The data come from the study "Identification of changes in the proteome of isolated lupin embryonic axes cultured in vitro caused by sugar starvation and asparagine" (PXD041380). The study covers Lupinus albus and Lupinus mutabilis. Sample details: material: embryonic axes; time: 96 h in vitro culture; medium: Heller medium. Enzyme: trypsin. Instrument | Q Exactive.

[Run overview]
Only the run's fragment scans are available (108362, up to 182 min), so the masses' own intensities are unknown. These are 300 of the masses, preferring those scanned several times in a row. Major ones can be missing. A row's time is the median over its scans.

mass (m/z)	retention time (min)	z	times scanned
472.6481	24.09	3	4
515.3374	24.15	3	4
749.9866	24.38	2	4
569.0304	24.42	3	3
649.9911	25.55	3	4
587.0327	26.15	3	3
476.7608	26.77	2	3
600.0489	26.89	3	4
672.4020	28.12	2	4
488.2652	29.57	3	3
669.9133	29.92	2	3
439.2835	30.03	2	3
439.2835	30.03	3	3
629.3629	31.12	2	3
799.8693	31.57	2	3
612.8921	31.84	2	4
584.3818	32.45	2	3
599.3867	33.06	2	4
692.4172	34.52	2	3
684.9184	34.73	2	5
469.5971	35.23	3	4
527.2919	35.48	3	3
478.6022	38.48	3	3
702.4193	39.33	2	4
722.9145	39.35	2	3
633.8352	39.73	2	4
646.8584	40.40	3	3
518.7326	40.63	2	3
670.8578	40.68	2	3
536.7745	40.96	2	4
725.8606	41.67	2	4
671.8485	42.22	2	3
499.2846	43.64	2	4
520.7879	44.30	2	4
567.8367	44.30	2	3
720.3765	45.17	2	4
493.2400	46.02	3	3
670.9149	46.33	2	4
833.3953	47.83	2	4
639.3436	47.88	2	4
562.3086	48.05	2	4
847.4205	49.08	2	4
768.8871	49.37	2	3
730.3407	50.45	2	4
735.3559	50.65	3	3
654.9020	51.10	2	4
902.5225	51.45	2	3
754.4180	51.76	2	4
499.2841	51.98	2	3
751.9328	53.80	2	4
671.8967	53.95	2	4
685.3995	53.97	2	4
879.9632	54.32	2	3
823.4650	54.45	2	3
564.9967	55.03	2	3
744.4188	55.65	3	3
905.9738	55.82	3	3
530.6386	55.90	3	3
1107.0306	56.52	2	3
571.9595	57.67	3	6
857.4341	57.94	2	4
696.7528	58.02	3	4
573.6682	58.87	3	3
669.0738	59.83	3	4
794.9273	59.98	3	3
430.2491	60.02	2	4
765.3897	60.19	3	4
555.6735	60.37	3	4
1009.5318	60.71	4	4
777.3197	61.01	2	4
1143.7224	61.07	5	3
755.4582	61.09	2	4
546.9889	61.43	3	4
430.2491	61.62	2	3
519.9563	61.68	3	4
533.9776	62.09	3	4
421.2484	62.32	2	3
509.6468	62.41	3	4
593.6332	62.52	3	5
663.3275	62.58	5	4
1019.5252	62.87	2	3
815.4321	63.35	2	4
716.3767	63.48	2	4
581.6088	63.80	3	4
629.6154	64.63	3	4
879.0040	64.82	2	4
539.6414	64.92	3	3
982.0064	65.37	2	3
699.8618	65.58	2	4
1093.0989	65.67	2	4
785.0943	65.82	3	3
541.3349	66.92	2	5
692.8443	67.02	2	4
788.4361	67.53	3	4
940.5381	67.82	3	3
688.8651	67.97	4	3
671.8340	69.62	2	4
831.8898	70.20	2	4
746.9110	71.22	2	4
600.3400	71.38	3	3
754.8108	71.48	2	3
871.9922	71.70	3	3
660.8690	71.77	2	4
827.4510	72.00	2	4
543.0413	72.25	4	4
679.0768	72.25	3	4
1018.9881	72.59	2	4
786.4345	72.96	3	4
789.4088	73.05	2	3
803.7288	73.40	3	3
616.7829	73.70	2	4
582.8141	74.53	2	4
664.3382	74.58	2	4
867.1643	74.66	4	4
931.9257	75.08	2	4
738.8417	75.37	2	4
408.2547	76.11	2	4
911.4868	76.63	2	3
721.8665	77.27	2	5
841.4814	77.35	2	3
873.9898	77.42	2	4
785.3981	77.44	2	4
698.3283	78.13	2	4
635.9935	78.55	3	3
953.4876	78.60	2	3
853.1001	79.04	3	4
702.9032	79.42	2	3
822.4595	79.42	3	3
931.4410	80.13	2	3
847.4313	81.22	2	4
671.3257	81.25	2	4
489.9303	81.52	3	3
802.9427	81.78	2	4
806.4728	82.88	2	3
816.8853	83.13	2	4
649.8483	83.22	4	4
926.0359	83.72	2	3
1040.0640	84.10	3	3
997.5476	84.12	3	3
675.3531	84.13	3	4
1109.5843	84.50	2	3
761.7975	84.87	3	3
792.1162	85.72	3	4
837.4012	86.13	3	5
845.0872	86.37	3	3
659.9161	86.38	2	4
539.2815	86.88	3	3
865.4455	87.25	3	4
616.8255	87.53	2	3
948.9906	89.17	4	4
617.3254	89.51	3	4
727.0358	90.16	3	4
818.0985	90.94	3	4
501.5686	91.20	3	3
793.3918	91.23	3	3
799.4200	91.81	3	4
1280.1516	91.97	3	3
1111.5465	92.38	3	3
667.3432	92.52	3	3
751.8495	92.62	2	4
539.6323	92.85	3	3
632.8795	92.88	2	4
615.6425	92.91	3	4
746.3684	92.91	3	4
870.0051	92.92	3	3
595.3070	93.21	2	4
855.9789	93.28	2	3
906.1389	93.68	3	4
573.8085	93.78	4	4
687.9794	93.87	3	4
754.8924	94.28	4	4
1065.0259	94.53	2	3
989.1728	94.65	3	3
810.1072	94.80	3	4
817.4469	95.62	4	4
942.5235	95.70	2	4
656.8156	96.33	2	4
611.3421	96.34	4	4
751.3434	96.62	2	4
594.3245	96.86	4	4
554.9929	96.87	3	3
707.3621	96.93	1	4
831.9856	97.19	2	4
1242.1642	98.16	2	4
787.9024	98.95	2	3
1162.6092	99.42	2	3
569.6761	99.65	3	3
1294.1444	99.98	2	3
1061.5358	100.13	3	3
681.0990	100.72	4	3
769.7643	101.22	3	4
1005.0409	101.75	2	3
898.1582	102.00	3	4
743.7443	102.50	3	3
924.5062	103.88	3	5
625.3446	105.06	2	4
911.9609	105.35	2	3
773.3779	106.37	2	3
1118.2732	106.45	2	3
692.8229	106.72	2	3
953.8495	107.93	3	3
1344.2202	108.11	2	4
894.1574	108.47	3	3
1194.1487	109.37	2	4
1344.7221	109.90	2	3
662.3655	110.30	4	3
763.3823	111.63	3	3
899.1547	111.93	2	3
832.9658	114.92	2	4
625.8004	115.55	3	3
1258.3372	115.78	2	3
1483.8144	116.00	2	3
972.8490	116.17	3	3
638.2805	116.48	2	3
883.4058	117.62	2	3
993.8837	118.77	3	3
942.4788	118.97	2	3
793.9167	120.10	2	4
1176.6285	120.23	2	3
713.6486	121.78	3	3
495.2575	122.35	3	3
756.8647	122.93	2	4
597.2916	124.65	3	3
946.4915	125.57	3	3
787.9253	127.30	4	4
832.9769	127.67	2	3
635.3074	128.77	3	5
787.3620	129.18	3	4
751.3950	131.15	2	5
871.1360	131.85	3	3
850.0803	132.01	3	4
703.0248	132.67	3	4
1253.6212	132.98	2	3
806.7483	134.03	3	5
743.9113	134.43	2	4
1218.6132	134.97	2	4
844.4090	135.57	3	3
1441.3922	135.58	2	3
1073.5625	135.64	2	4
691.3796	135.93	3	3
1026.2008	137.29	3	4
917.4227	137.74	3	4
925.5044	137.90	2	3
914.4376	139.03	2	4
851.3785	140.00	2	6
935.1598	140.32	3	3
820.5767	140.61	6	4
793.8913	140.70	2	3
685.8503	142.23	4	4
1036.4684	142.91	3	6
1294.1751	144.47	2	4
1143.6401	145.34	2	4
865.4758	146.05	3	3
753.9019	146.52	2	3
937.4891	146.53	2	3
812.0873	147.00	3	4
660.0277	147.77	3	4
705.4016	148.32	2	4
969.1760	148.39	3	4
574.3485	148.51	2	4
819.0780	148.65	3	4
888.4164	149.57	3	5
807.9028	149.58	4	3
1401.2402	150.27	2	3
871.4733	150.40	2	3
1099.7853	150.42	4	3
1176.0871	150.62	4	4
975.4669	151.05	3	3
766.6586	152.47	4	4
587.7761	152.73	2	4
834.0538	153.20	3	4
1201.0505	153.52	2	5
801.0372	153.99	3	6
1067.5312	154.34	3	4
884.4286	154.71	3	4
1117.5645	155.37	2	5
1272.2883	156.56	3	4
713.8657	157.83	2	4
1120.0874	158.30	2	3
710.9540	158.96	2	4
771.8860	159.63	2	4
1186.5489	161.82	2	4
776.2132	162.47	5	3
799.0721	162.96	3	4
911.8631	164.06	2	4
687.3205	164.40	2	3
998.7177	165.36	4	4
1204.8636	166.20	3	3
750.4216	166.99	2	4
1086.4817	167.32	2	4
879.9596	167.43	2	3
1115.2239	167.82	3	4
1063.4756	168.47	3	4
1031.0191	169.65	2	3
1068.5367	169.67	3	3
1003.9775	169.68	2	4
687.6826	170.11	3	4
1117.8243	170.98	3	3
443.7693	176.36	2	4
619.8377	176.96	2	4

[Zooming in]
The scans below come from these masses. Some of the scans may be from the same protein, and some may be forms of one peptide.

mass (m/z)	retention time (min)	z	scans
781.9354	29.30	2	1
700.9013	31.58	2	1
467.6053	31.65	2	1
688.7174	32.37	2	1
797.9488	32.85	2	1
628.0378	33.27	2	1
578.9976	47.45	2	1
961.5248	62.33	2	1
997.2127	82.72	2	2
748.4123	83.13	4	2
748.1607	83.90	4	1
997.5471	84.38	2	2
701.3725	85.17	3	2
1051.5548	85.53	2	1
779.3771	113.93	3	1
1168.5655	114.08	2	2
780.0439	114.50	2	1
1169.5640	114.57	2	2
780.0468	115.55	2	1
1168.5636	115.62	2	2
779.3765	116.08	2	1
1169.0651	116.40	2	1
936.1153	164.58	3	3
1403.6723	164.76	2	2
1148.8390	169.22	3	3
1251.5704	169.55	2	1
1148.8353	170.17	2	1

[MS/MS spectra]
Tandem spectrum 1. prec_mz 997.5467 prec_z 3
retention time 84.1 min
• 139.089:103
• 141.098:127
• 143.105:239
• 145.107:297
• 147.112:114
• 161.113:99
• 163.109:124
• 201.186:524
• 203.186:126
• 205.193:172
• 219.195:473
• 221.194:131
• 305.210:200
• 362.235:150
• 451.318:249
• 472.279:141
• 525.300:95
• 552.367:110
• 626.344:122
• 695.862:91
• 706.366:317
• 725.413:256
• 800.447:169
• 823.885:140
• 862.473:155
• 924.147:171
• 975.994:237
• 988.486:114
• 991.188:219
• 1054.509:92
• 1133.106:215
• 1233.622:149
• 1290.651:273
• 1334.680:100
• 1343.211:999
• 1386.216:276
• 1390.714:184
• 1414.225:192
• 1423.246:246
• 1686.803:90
Hits:
- [iTRAQ8plex]-GYTVHATIQDLK[iTRAQ8plex]DEEETK[iTRAQ8plex] with an M+1 precursor (secure)
Protein: NAD-dependent epimerase/dehydratase domain-containing protein (LLUT_LOCUS36032, A0AAV1YLN9, Lupinus luteus)
What each peak is:
y1 451.318
y2 552.367
y6 1054.509
y8 2+ 800.447
y14 2+ 1133.106
b1 362.235
b2 525.300
b3 626.344
b4 725.413
b5 862.473
b10 1390.714
b10 2+ 695.862
intact tag 305.210

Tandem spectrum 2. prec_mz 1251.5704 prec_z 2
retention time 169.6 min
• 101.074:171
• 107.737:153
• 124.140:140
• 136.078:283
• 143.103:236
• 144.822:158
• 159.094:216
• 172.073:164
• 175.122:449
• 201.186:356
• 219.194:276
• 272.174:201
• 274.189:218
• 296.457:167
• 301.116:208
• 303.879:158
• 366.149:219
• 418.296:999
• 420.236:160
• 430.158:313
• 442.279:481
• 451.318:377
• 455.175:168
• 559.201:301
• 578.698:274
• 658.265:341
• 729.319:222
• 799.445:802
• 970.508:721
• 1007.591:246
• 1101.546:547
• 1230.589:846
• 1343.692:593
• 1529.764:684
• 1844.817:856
Hits:
- DGQEEVAEDWLEMGNPWEIVR (secure)
Protein: a variant or close relative of Alpha-1,4 glucan phosphorylase (Lalb_Chr06g0175051, A0A6A4QE98, Lupinus albus)
What each peak is:
y1 175.122
y2 274.189
y6 799.445
y8 970.508
y9 1101.546
y10 1230.589
y11 1343.692
y12 1529.764
b3 301.116
b4 430.158
b5 559.201
b6 658.265
b7 729.319
int(GN) 172.073
imm(W) 159.094

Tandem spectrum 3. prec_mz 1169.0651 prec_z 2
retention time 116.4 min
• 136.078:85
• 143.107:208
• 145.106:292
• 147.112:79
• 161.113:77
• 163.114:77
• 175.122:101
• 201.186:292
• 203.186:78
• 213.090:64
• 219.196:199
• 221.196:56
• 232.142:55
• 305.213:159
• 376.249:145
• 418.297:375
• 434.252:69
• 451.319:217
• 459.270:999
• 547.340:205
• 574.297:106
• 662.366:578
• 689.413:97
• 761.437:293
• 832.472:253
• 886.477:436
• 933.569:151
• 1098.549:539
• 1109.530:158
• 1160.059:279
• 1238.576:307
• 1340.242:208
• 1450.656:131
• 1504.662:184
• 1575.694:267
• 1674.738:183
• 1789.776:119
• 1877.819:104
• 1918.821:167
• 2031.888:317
Hits:
- [iTRAQ8plex]-LEDVAC[Methylthio]QEPDAALGN[Deamidated]GGLGR with an M+1 precursor (probable)
Protein: Alpha-1,4 glucan phosphorylase (Lalb_Chr06g0175051, A0A6A4QE98, Lupinus albus)
What each peak is:
y1 175.122
y2 232.142
y5 459.270
y6 574.297
y10 886.477
y12 1098.549
y15 1504.662
y16 1575.694
y18 1789.776
y19 1918.821
b1 418.297
b2 547.340
b3 662.366
b4 761.437
b5 832.472
b7 1109.530
b8 1238.576
b10 1450.656
precursor-NH3 2+ 1160.059
intact tag 305.213

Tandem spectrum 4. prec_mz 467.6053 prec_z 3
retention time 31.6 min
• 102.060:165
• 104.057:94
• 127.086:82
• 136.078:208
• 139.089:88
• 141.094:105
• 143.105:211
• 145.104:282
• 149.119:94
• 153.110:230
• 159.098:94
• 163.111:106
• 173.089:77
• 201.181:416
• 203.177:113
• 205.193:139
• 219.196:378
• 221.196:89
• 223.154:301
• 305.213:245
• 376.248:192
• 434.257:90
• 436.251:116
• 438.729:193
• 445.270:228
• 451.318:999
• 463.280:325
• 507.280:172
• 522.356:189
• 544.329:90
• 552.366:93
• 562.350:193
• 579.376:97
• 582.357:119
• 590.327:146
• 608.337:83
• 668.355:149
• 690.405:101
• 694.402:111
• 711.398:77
Hits:
- [iTRAQ8plex]-ASVQEMK[iTRAQ8plex] (secure)
Protein: Thylakoid lumenal 29 kDa protein, chloroplastic (Lalb_Chr17g0344281, A0A6A4P3D7, Lupinus albus)
What each peak is:
y1 451.318
y2 582.357
y3 711.398
b1 376.248
b2 463.280
b3 562.350
b4 690.405
b2-H2O 445.270
b3-H2O 544.329
intact tag 305.213

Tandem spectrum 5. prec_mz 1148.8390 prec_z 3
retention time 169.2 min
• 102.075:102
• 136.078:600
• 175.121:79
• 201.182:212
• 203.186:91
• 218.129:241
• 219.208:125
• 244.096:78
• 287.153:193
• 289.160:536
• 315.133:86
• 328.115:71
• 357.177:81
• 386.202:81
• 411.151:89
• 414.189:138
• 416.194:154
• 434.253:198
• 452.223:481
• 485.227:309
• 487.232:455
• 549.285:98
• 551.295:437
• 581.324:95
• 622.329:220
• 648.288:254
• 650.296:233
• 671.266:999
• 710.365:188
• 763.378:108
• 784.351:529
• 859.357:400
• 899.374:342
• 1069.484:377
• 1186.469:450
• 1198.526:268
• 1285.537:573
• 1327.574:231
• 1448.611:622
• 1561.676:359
Hits:
- [iTRAQ8plex]-EFEC[Methylthio]PDDVYILDQAEEEGIDLPYSC[Methylthio]R (secure)
Protein: Ferredoxin (LLUT_LOCUS26115, A0AAV1XTG9, Lupinus luteus)
What each peak is:
y1 175.121
y3 411.151
y5 671.266
y6 784.351
y7 899.374
y9 1069.484
y10 1198.526
y11 1327.574
b1 434.253
b2 581.324
b3 710.365
b4 859.357
b7 1186.469
b8 1285.537
b9 1448.611
b10 1561.676
int(DQA) 315.133
int(PDD) 328.115
int(LDQ) 357.177
imm(Y) 136.078

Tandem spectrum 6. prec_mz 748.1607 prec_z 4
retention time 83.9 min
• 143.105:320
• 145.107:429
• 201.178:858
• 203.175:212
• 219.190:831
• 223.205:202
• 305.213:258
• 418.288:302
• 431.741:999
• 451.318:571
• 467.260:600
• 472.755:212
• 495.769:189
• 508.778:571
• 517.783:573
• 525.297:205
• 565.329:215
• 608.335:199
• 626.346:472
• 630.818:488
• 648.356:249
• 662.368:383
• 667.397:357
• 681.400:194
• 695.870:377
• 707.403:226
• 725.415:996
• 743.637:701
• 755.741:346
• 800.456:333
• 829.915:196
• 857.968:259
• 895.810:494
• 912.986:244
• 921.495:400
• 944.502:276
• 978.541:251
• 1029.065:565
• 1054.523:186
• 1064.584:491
Hits:
- [iTRAQ8plex]-GYTVHATIQDLK[iTRAQ8plex]DEEETK[iTRAQ8plex] (secure)
Protein: NAD-dependent epimerase/dehydratase domain-containing protein (LLUT_LOCUS36032, A0AAV1YLN9, Lupinus luteus)
What each peak is:
y1 451.318
y6 1054.523
y8 2+ 800.456
y9 2+ 857.968
y11 2+ 978.541
y12 2+ 1029.065
y13 2+ 1064.584
y14 3+ 755.741
b2 525.297
b3 626.346
b4 725.415
b5 2+ 431.741
b6 2+ 467.260
b7 2+ 517.783
b10 2+ 695.870
y10-H2O 2+ 912.986
b3-H2O 608.335
b4-H2O 707.403
b7-H2O 2+ 508.778
intact tag 305.213

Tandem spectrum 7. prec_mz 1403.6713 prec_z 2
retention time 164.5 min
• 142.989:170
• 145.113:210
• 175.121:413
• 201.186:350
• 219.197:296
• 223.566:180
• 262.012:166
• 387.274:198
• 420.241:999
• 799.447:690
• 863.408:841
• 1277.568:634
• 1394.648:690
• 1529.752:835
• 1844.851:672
Compared with scan 2, the neutral mass is about 304.20 Da heavier. Recurring here: scan 2's y1, y6 and y12. Moved by the same mass: scan 2's b5 to 863.408.
Hits:
- [iTRAQ8plex]-DGQEEVAEDWLEMGNPWEIVR (probable)
Protein: a variant or close relative of Alpha-1,4 glucan phosphorylase (Lalb_Chr06g0175051, A0A6A4QE98, Lupinus albus)
What each peak is:
y1 175.121
y3 387.274
y6 799.447
y12 1529.752
y15 1844.851
b1 420.241
b5 863.408
b9 1277.568
precursor-H2O 2+ 1394.648

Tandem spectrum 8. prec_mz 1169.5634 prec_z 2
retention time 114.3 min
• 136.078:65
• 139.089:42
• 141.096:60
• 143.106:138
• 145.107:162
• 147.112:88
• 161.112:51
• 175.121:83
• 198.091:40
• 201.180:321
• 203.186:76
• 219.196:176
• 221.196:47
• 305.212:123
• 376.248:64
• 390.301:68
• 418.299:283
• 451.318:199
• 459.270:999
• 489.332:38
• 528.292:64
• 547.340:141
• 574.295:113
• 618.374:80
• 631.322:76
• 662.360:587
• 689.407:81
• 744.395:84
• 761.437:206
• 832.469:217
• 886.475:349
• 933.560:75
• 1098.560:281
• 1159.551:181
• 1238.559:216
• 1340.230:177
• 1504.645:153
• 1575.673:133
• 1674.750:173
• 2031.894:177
Hits:
- [iTRAQ8plex]-LEDVAC[Methylthio]QEPDAALGN[Deamidated]GGLGR with an M+2 precursor (favoured)
Protein: Alpha-1,4 glucan phosphorylase (Lalb_Chr06g0175051, A0A6A4QE98, Lupinus albus), if the peptide is right
What each peak is:
y1 175.121
y5 459.270
y6 574.295
y7 631.322
y8 744.395
y10 886.475
y12 1098.560
y15 1504.645
y16 1575.673
y17 1674.750
b1 418.299
b2 547.340
b3 662.360
b4 761.437
b5 832.469
b8 1238.559
a1 390.301
precursor-H2O 2+ 1159.551
intact tag 305.212

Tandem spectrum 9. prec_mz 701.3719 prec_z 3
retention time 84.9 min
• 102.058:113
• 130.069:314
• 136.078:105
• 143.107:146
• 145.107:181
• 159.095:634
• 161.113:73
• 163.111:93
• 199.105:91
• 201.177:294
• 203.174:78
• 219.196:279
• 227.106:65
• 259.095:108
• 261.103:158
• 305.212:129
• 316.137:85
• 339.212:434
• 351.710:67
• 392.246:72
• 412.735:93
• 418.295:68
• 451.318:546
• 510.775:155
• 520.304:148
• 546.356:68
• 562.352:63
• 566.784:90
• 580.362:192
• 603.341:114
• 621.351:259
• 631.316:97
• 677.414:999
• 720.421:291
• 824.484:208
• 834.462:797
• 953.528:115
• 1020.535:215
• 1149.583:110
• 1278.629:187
Hits:
- [iTRAQ8plex]-SGATVNWEEFPEK[iTRAQ8plex] (secure)
Protein: Alpha-1,4 glucan phosphorylase (Lalb_Chr06g0175051, A0A6A4QE98, Lupinus albus)
What each peak is:
y1 451.318
y2 580.362
y3 677.414
y3 2+ 339.212
y4 824.484
y5 953.528
b1 392.246
b3 520.304
b4 621.351
b5 720.421
b6 834.462
b7 1020.535
b8 1149.583
b9 1278.629
y2-H2O 562.352
b4-H2O 603.341
int(EE) 259.095
imm(W) 159.095
intact tag 305.212

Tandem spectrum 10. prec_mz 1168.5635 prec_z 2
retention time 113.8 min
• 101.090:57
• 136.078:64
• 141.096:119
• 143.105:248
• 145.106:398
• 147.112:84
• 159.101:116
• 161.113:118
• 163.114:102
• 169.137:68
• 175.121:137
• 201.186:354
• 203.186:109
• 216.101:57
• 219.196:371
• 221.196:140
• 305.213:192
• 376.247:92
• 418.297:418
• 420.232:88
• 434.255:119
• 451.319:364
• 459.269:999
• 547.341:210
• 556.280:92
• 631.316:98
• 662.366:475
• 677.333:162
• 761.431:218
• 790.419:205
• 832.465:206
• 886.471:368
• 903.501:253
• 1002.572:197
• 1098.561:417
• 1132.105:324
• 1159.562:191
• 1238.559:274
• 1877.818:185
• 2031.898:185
Hits:
- [iTRAQ8plex]-LEDVAC[Methylthio]QEPDAALGN[Deamidated]GGLGR (secure)
Protein: Alpha-1,4 glucan phosphorylase (Lalb_Chr06g0175051, A0A6A4QE98, Lupinus albus)
What each peak is:
y1 175.121
y5 459.269
y7 631.316
y10 886.471
y12 1098.561
b1 418.297
b2 547.341
b3 662.366
b4 761.431
b5 832.465
b8 1238.559
precursor-H2O 2+ 1159.562
intact tag 305.213

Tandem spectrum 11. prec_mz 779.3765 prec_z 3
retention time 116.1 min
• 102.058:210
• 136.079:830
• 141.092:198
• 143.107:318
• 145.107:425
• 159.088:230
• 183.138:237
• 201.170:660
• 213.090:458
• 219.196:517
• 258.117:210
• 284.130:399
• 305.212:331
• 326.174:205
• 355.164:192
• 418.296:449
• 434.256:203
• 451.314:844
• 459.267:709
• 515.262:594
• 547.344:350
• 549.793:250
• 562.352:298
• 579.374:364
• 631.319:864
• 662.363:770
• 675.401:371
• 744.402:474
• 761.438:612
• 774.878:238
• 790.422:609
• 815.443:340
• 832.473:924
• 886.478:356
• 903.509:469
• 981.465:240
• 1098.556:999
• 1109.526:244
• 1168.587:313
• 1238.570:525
Same neutral mass as scan 10, at another charge, but 2 min later. Recurring here: scan 10's b3, b4, b5, b8, y5, y7, y10 and y12.
Hits:
- [iTRAQ8plex]-LEDVAC[Methylthio]QEPDAALGN[Deamidated]GGLGR (secure)
Protein: Alpha-1,4 glucan phosphorylase (Lalb_Chr06g0175051, A0A6A4QE98, Lupinus albus)
What each peak is:
y5 459.267
y7 631.319
y8 744.402
y9 815.443
y10 886.478
y12 1098.556
b1 418.296
b2 547.344
b3 662.363
b4 761.438
b5 832.473
b6 981.465
b7 1109.526
b8 1238.570
int(QEP) 355.164
intact tag 305.212

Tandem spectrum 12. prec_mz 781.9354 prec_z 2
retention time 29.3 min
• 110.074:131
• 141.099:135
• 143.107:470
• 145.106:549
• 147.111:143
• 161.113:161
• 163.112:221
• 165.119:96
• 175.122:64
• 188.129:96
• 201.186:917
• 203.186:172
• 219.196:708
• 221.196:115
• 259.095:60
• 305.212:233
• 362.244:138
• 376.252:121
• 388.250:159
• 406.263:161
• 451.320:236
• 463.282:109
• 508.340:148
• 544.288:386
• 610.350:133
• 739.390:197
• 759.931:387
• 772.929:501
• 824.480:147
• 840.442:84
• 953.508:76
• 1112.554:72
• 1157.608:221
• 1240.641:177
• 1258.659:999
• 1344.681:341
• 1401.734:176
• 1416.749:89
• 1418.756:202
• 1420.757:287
Hits:
- [iTRAQ8plex]-TGFETSQGK[iTRAQ8plex] (secure)
Protein: Putative calcium-transporting ATPase (Lalb_Chr11g0068881, A0A6A4PRH2, Lupinus albus)
What each peak is:
y1 451.320
y2 508.340
y5 824.480
y8 1157.608
b1 406.263
b2 463.282
b3 610.350
b4 739.390
b5 840.442
b8 1112.554
precursor-H2O 2+ 772.929
intact tag 305.212

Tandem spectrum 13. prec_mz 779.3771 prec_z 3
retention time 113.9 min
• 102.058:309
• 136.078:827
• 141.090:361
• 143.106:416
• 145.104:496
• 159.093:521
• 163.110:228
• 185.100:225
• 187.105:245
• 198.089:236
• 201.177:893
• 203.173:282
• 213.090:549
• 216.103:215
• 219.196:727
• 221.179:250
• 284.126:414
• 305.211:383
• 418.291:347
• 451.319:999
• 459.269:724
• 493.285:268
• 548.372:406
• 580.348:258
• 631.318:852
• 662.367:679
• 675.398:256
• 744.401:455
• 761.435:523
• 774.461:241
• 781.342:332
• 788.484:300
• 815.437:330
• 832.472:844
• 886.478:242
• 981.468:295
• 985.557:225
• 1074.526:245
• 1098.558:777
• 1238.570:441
The same precursor as scan 11, but 2 min earlier. The peaks in common include scan 11's b6, b8, y5, y7, y8, y9, y10 and y12.
Hits:
- [iTRAQ8plex]-LEDVAC[Methylthio]QEPDAALGN[Deamidated]GGLGR (secure)
Protein: Alpha-1,4 glucan phosphorylase (Lalb_Chr06g0175051, A0A6A4QE98, Lupinus albus)
What each peak is:
y5 459.269
y7 631.318
y8 744.401
y9 815.437
y10 886.478
y12 1098.558
b3 662.367
b4 761.435
b5 832.472
b6 981.468
b8 1238.570
int(PDA) 284.126
intact tag 305.211

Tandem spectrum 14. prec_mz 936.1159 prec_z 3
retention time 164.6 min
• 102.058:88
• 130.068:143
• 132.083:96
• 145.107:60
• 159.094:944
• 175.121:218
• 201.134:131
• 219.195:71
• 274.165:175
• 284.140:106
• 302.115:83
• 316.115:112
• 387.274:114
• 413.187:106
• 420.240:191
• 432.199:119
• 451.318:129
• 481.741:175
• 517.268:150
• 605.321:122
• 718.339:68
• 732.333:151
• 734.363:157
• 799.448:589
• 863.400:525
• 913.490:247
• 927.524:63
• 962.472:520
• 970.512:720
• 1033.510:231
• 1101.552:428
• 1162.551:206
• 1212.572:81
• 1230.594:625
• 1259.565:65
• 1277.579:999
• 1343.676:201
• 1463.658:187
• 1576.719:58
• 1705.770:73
Same neutral mass as scan 7, in a different charge state and at about the same time. The peaks in common include scan 7's b1, b5, b9, y1, y3 and y6.
Hits:
- [iTRAQ8plex]-DGQEEVAEDWLEMGNPWEIVR (secure)
Protein: a variant or close relative of Alpha-1,4 glucan phosphorylase (Lalb_Chr06g0175051, A0A6A4QE98, Lupinus albus)
What each peak is:
y1 175.121
y3 387.274
y6 799.448
y7 913.490
y8 970.512
y9 1101.552
y10 1230.594
y11 1343.676
b1 420.240
b3 605.321
b4 734.363
b5 863.400
b6 962.472
b7 1033.510
b8 1162.551
b9 1277.579
b10 1463.658
b9-H2O 1259.565
int(PW) 284.140
int(DW) 302.115
int(AED) 316.115
imm(W) 159.094

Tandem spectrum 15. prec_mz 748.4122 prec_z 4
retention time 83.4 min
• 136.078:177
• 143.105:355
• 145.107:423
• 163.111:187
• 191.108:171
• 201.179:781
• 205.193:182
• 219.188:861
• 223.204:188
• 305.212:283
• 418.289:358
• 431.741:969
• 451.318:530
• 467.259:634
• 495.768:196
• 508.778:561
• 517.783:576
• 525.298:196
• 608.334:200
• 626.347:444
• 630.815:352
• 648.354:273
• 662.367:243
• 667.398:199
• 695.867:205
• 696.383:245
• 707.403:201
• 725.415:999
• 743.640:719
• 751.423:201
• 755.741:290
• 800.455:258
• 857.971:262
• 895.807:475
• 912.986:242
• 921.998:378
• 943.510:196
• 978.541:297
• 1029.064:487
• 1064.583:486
Hits:
- [iTRAQ8plex]-GYTVHATIQDLK[iTRAQ8plex]DEEETK[iTRAQ8plex] with an M+1 precursor (secure)
Protein: NAD-dependent epimerase/dehydratase domain-containing protein (LLUT_LOCUS36032, A0AAV1YLN9, Lupinus luteus)
What each peak is:
y1 451.318
y8 2+ 800.455
y9 2+ 857.971
y10 2+ 921.998
y11 2+ 978.541
y12 2+ 1029.064
y13 2+ 1064.583
y14 3+ 755.741
b2 525.298
b3 626.347
b4 725.415
b5 2+ 431.741
b6 2+ 467.259
b7 2+ 517.783
b10 2+ 695.867
y10-H2O 2+ 912.986
b3-H2O 608.334
b4-H2O 707.403
b7-H2O 2+ 508.778
imm(Y) 136.078
intact tag 305.212

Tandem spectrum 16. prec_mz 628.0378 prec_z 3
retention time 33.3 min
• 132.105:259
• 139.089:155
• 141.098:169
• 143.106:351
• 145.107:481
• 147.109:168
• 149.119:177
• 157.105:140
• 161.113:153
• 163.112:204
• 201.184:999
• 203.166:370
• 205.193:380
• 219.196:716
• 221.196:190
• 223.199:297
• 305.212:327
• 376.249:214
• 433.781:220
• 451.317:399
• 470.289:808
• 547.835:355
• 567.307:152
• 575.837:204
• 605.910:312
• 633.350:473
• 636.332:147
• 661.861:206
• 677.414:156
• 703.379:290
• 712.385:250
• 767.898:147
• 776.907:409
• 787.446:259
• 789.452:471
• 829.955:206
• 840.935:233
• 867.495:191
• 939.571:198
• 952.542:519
Hits:
- [iTRAQ8plex]-K[iTRAQ8plex]EIDSYSK[iTRAQ8plex] (uncertain)
Protein: Thylakoid lumenal 29 kDa protein, chloroplastic (Lalb_Chr17g0344281, A0A6A4P3D7, Lupinus albus), if the peptide is right
What each peak is:
y1 451.317
b2 2+ 433.781
b4 2+ 547.835
intact tag 305.212

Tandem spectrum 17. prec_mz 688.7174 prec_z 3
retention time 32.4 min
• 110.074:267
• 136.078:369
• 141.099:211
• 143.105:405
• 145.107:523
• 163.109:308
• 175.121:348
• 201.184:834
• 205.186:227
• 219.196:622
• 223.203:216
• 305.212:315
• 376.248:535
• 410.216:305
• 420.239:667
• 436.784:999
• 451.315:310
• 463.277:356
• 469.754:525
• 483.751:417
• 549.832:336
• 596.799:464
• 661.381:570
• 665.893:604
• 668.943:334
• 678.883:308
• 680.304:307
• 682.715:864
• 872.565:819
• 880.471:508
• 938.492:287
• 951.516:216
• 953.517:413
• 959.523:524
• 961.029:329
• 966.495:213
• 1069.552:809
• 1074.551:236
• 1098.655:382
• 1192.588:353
Hits: no peptide assigned

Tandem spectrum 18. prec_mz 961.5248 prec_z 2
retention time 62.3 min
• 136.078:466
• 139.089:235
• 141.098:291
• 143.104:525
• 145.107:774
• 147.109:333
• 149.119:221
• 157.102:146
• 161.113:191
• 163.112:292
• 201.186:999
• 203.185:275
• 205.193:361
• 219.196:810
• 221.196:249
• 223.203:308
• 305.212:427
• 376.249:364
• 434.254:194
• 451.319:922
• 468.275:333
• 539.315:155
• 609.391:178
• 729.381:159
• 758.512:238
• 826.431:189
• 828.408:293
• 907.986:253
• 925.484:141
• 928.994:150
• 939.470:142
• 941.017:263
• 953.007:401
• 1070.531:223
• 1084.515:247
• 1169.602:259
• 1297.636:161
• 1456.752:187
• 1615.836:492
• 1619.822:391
Hits: none found

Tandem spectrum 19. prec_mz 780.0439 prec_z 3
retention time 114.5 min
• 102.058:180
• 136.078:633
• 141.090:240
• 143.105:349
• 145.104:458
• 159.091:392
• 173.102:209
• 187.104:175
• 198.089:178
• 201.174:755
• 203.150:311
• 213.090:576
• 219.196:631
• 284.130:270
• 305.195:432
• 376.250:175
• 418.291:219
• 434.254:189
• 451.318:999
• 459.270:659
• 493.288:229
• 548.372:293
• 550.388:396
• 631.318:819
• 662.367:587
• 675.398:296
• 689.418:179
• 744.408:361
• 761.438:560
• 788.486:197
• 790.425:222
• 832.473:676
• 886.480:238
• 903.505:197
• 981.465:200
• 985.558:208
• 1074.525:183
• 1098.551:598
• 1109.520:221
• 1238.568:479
Hits:
- [iTRAQ8plex]-LEDVAC[Methylthio]QEPDAALGN[Deamidated]GGLGR with an M+2 precursor (probable)
Protein: Alpha-1,4 glucan phosphorylase (Lalb_Chr06g0175051, A0A6A4QE98, Lupinus albus)
What each peak is:
y5 459.270
y7 631.318
y8 744.408
y10 886.480
y12 1098.551
b1 418.291
b3 662.367
b4 761.438
b5 832.473
b6 981.465
b7 1109.520
b8 1238.568

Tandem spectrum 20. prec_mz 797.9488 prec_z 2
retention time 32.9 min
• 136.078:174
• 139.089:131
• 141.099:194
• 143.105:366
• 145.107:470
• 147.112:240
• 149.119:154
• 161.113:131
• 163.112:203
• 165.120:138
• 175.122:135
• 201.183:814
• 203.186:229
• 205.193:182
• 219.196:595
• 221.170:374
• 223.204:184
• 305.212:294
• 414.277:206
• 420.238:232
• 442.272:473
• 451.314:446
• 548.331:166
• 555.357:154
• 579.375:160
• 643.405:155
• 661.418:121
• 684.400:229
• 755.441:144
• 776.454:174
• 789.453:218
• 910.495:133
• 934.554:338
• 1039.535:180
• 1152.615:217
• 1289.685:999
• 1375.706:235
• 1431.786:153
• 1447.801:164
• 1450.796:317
Hits:
- [iTRAQ8plex]-HLEAMEGAK[iTRAQ8plex] with an M+1 precursor (secure)
Protein: NAD-dependent epimerase/dehydratase domain-containing protein (LLUT_LOCUS36032, A0AAV1YLN9, Lupinus luteus)
What each peak is:
y1 451.314
y3 579.375
y5 2+ 420.238
y6 910.495
y7 1039.535
y8 1152.615
b1 442.272
b2 555.357
b3 684.400
b4 755.441
a1 414.277
intact tag 305.212

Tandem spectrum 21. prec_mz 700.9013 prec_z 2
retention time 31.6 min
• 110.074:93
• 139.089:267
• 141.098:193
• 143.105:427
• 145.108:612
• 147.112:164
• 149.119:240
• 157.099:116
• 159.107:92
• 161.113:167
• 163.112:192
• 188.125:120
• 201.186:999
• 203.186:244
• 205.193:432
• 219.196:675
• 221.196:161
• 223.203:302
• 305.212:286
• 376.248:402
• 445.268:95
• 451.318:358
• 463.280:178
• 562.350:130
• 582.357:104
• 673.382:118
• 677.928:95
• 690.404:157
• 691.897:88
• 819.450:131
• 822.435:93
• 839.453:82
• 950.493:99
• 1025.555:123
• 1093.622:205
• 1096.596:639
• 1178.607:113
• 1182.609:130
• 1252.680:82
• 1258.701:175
Same neutral mass as scan 4, at another charge and at about the same time. Recurring here: scan 4's b1, b2, b3, b4, y1 and y2.
Hits:
- [iTRAQ8plex]-ASVQEMK[iTRAQ8plex] (secure)
Protein: Thylakoid lumenal 29 kDa protein, chloroplastic (Lalb_Chr17g0344281, A0A6A4P3D7, Lupinus albus)
What each peak is:
y1 451.318
y2 582.357
y4 839.453
y6 1025.555
b1 376.248
b2 463.280
b3 562.350
b4 690.404
b5 819.450
b6 950.493
y4-NH3 822.435
b2-H2O 445.268
b4-NH3 673.382
precursor-H2O 2+ 691.897
intact tag 305.212

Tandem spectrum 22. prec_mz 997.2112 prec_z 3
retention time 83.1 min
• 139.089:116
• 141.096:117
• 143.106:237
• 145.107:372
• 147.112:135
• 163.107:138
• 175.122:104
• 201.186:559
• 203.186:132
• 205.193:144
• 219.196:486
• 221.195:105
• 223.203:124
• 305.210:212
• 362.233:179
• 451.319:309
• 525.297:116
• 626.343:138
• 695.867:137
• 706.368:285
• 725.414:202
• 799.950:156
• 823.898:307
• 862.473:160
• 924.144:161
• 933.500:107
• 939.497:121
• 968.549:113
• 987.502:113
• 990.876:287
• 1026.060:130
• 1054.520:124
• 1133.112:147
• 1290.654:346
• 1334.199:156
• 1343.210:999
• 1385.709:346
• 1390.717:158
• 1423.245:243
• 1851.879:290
Same neutral mass as scan 6, in a different charge state. Recurring here: that scan's b2, b3, b4, b10 2+, y1 and y6.
Hits:
- [iTRAQ8plex]-GYTVHATIQDLK[iTRAQ8plex]DEEETK[iTRAQ8plex] (secure)
Protein: NAD-dependent epimerase/dehydratase domain-containing protein (LLUT_LOCUS36032, A0AAV1YLN9, Lupinus luteus)
What each peak is:
y1 451.319
y5 939.497
y6 1054.520
y14 2+ 1133.112
b1 362.233
b2 525.297
b3 626.343
b4 725.414
b5 862.473
b6 933.500
b10 1390.717
b10 2+ 695.867
b12 2+ 968.549
b13 2+ 1026.060
intact tag 305.210

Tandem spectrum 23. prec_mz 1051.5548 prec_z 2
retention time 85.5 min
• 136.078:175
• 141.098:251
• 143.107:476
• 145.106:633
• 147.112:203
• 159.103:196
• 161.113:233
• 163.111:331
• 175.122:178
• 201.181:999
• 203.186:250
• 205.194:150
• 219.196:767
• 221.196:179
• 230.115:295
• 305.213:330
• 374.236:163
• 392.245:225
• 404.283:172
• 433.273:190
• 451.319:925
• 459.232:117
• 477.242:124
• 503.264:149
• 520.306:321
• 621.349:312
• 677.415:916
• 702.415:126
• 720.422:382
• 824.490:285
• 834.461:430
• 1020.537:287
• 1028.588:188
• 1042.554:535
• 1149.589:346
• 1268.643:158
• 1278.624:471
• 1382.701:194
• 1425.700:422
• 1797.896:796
Same neutral mass as scan 9, at another charge. Shared peaks include that scan's b5, b6, b7, b8, b9, y1, y3 and y4.
Hits:
- [iTRAQ8plex]-SGATVNWEEFPEK[iTRAQ8plex] (secure)
Protein: Alpha-1,4 glucan phosphorylase (Lalb_Chr06g0175051, A0A6A4QE98, Lupinus albus)
What each peak is:
y1 451.319
y3 677.415
y4 824.490
y7 1268.643
y8 1382.701
b1 392.245
b3 520.306
b4 621.349
b5 720.422
b6 834.461
b7 1020.537
b8 1149.589
b9 1278.624
b10 1425.700
b5-H2O 702.415
precursor-H2O 2+ 1042.554
int(GAT) 230.115
intact tag 305.213

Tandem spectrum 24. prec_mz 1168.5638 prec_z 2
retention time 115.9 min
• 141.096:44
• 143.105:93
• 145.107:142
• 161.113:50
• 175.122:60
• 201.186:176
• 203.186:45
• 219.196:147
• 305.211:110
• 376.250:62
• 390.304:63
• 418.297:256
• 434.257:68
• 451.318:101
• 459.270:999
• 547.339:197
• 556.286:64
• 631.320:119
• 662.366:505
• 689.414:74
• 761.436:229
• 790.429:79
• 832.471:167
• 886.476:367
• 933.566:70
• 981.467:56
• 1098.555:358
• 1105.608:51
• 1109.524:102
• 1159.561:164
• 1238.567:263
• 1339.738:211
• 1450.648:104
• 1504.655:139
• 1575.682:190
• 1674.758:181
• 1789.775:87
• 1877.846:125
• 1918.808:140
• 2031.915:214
Same precursor as scan 10, but 2 min later. The peaks in common include scan 10's b4, b5, b8, y1, y5, y7, y10 and y12.
Hits:
- [iTRAQ8plex]-LEDVAC[Methylthio]QEPDAALGN[Deamidated]GGLGR (secure)
Protein: Alpha-1,4 glucan phosphorylase (Lalb_Chr06g0175051, A0A6A4QE98, Lupinus albus)
What each peak is:
y1 175.122
y5 459.270
y7 631.320
y10 886.476
y12 1098.555
y15 1504.655
y16 1575.682
y17 1674.758
y18 1789.775
y19 1918.808
b1 418.297
b2 547.339
b3 662.366
b4 761.436
b5 832.471
b6 981.467
b7 1109.524
b8 1238.567
b10 1450.648
b15 1877.846
a1 390.304
precursor-H2O 2+ 1159.561
intact tag 305.211

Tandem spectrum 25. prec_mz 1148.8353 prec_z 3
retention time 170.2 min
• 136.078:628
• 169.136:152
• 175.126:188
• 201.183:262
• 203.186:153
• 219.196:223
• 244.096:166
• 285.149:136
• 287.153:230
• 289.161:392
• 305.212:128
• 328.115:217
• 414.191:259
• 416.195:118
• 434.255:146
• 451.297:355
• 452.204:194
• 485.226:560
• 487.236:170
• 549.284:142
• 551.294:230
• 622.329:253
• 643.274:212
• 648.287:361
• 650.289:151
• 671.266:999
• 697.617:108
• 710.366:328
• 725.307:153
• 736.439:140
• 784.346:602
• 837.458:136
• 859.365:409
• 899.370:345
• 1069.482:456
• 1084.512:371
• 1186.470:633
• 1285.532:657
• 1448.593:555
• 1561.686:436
Same precursor as scan 5. Recurring here: that scan's b7, b8, b9, b10, y5, y6, y7 and y9.
Hits:
- [iTRAQ8plex]-EFEC[Methylthio]PDDVYILDQAEEEGIDLPYSC[Methylthio]R (probable)
Protein: Ferredoxin (LLUT_LOCUS26115, A0AAV1XTG9, Lupinus luteus)
What each peak is:
y5 671.266
y6 784.346
y7 899.370
y9 1069.482
b1 434.255
b3 710.366
b4 859.365
b7 1186.470
b8 1285.532
b9 1448.593
b10 1561.686
int(PDD) 328.115
imm(Y) 136.078
intact tag 305.212

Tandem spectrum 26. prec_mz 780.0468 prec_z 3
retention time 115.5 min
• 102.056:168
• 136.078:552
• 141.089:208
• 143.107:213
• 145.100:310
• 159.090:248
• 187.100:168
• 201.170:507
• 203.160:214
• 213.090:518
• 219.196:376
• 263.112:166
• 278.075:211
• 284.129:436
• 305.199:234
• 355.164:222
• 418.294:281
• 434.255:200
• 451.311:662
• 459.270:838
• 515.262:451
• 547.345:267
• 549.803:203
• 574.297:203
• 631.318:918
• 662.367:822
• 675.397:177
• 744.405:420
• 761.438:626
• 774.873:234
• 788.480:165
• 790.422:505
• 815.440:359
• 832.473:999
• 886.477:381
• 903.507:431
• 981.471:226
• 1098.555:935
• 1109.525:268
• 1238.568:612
Hits:
- [iTRAQ8plex]-LEDVAC[Methylthio]QEPDAALGN[Deamidated]GGLGR with an M+2 precursor (probable)
Protein: Alpha-1,4 glucan phosphorylase (Lalb_Chr06g0175051, A0A6A4QE98, Lupinus albus)
What each peak is:
y5 459.270
y6 574.297
y7 631.318
y8 744.405
y9 815.440
y10 886.477
y12 1098.555
b1 418.294
b2 547.345
b3 662.367
b4 761.438
b5 832.473
b6 981.471
b7 1109.525
b8 1238.568
int(PD) 213.090
int(QEP) 355.164
imm(E) 102.056

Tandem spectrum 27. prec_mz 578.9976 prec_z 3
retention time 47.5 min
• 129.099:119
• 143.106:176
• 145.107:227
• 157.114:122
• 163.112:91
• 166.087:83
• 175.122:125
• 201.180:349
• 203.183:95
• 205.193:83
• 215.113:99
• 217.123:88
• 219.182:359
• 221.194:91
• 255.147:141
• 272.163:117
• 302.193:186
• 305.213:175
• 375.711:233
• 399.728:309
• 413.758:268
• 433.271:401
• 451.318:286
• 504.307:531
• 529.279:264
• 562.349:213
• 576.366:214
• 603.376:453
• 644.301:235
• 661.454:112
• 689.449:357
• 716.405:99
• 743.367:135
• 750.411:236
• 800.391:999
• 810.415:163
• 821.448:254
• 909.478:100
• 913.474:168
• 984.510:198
Hits:
- [iTRAQ8plex]-TLGLHVEDDK[iTRAQ8plex] (secure)
Protein: 3-phosphoshikimate 1-carboxyvinyltransferase (Lalb_Chr07g0189911, A0A6A5MWN1, Lupinus albus)
What each peak is:
y1 451.318
y4 810.415
y5 909.478
b3 576.366
b4 689.449
b5 2+ 413.758
a4 661.454
intact tag 305.213

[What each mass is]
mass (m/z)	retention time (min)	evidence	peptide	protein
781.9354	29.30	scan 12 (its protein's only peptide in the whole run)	[iTRAQ8plex]-TGFETSQGK[iTRAQ8plex]	Putative calcium-transporting ATPase (A0A6A4PRH2) (rests on one peptide)
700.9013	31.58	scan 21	[iTRAQ8plex]-ASVQEMK[iTRAQ8plex]	Thylakoid lumenal 29 kDa protein, chloroplastic (A0A6A4P3D7)
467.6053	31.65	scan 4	[iTRAQ8plex]-ASVQEMK[iTRAQ8plex]	Thylakoid lumenal 29 kDa protein, chloroplastic (A0A6A4P3D7)
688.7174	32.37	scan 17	unknown	-
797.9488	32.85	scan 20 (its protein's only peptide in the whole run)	[iTRAQ8plex]-HLEAMEGAK[iTRAQ8plex] with an M+1 precursor	NAD-dependent epimerase/dehydratase domain-containing protein (A0AAV1YLN9) (rests on one peptide)
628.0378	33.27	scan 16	[iTRAQ8plex]-K[iTRAQ8plex]EIDSYSK[iTRAQ8plex] (only a guess)	Thylakoid lumenal 29 kDa protein, chloroplastic (A0A6A4P3D7), if the peptide is right
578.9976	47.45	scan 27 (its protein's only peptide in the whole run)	[iTRAQ8plex]-TLGLHVEDDK[iTRAQ8plex]	3-phosphoshikimate 1-carboxyvinyltransferase (A0A6A5MWN1) (rests on one peptide)
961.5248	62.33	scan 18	unknown	-
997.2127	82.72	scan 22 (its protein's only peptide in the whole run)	[iTRAQ8plex]-GYTVHATIQDLK[iTRAQ8plex]DEEETK[iTRAQ8plex]	NAD-dependent epimerase/dehydratase domain-containing protein (A0AAV1YLN9) (rests on one peptide)
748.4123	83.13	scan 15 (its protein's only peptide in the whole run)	[iTRAQ8plex]-GYTVHATIQDLK[iTRAQ8plex]DEEETK[iTRAQ8plex] with an M+1 precursor	NAD-dependent epimerase/dehydratase domain-containing protein (A0AAV1YLN9) (rests on one peptide)
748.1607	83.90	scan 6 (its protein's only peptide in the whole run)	[iTRAQ8plex]-GYTVHATIQDLK[iTRAQ8plex]DEEETK[iTRAQ8plex]	NAD-dependent epimerase/dehydratase domain-containing protein (A0AAV1YLN9) (rests on one peptide)
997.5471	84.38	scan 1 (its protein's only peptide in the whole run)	[iTRAQ8plex]-GYTVHATIQDLK[iTRAQ8plex]DEEETK[iTRAQ8plex] with an M+1 precursor	NAD-dependent epimerase/dehydratase domain-containing protein (A0AAV1YLN9) (rests on one peptide)
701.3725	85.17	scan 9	[iTRAQ8plex]-SGATVNWEEFPEK[iTRAQ8plex]	Alpha-1,4 glucan phosphorylase (A0A6A4QE98)
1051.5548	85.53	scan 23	[iTRAQ8plex]-SGATVNWEEFPEK[iTRAQ8plex]	Alpha-1,4 glucan phosphorylase (A0A6A4QE98)
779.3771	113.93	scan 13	[iTRAQ8plex]-LEDVAC[Methylthio]QEPDAALGN[Deamidated]GGLGR	Alpha-1,4 glucan phosphorylase (A0A6A4QE98)
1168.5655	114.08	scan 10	[iTRAQ8plex]-LEDVAC[Methylthio]QEPDAALGN[Deamidated]GGLGR	Alpha-1,4 glucan phosphorylase (A0A6A4QE98)
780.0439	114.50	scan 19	[iTRAQ8plex]-LEDVAC[Methylthio]QEPDAALGN[Deamidated]GGLGR with an M+2 precursor	Alpha-1,4 glucan phosphorylase (A0A6A4QE98)
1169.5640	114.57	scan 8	[iTRAQ8plex]-LEDVAC[Methylthio]QEPDAALGN[Deamidated]GGLGR with an M+2 precursor (uncertain)	Alpha-1,4 glucan phosphorylase (A0A6A4QE98), if the peptide is right
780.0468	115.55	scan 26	[iTRAQ8plex]-LEDVAC[Methylthio]QEPDAALGN[Deamidated]GGLGR with an M+2 precursor	Alpha-1,4 glucan phosphorylase (A0A6A4QE98)
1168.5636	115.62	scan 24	[iTRAQ8plex]-LEDVAC[Methylthio]QEPDAALGN[Deamidated]GGLGR	Alpha-1,4 glucan phosphorylase (A0A6A4QE98)
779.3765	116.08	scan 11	[iTRAQ8plex]-LEDVAC[Methylthio]QEPDAALGN[Deamidated]GGLGR	Alpha-1,4 glucan phosphorylase (A0A6A4QE98)
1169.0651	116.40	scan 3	[iTRAQ8plex]-LEDVAC[Methylthio]QEPDAALGN[Deamidated]GGLGR with an M+1 precursor	Alpha-1,4 glucan phosphorylase (A0A6A4QE98)
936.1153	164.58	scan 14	[iTRAQ8plex]-DGQEEVAEDWLEMGNPWEIVR	a variant or close relative of Alpha-1,4 glucan phosphorylase (A0A6A4QE98)
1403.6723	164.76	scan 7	[iTRAQ8plex]-DGQEEVAEDWLEMGNPWEIVR	a variant or close relative of Alpha-1,4 glucan phosphorylase (A0A6A4QE98)
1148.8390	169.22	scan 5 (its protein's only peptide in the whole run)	[iTRAQ8plex]-EFEC[Methylthio]PDDVYILDQAEEEGIDLPYSC[Methylthio]R	Ferredoxin (A0AAV1XTG9) (rests on one peptide)
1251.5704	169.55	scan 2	DGQEEVAEDWLEMGNPWEIVR	a variant or close relative of Alpha-1,4 glucan phosphorylase (A0A6A4QE98)
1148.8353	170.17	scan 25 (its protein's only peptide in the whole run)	[iTRAQ8plex]-EFEC[Methylthio]PDDVYILDQAEEEGIDLPYSC[Methylthio]R	Ferredoxin (A0AAV1XTG9) (rests on one peptide)

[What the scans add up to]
- Scans 1, 6, 15, 20 and 22: 2 peptides of NAD-dependent epimerase/dehydratase domain-containing protein (LLUT_LOCUS36032, A0AAV1YLN9, Lupinus luteus). These scans cover residues 26-52 of its 319 residues.
- Scans 2, 3, 7, 9, 10, 11, 13, 14, 19, 23, 24 and 26: 3 peptides of Alpha-1,4 glucan phosphorylase (Lalb_Chr06g0175051, A0A6A4QE98, Lupinus albus) or of its close relatives. Scan 8 may belong here too.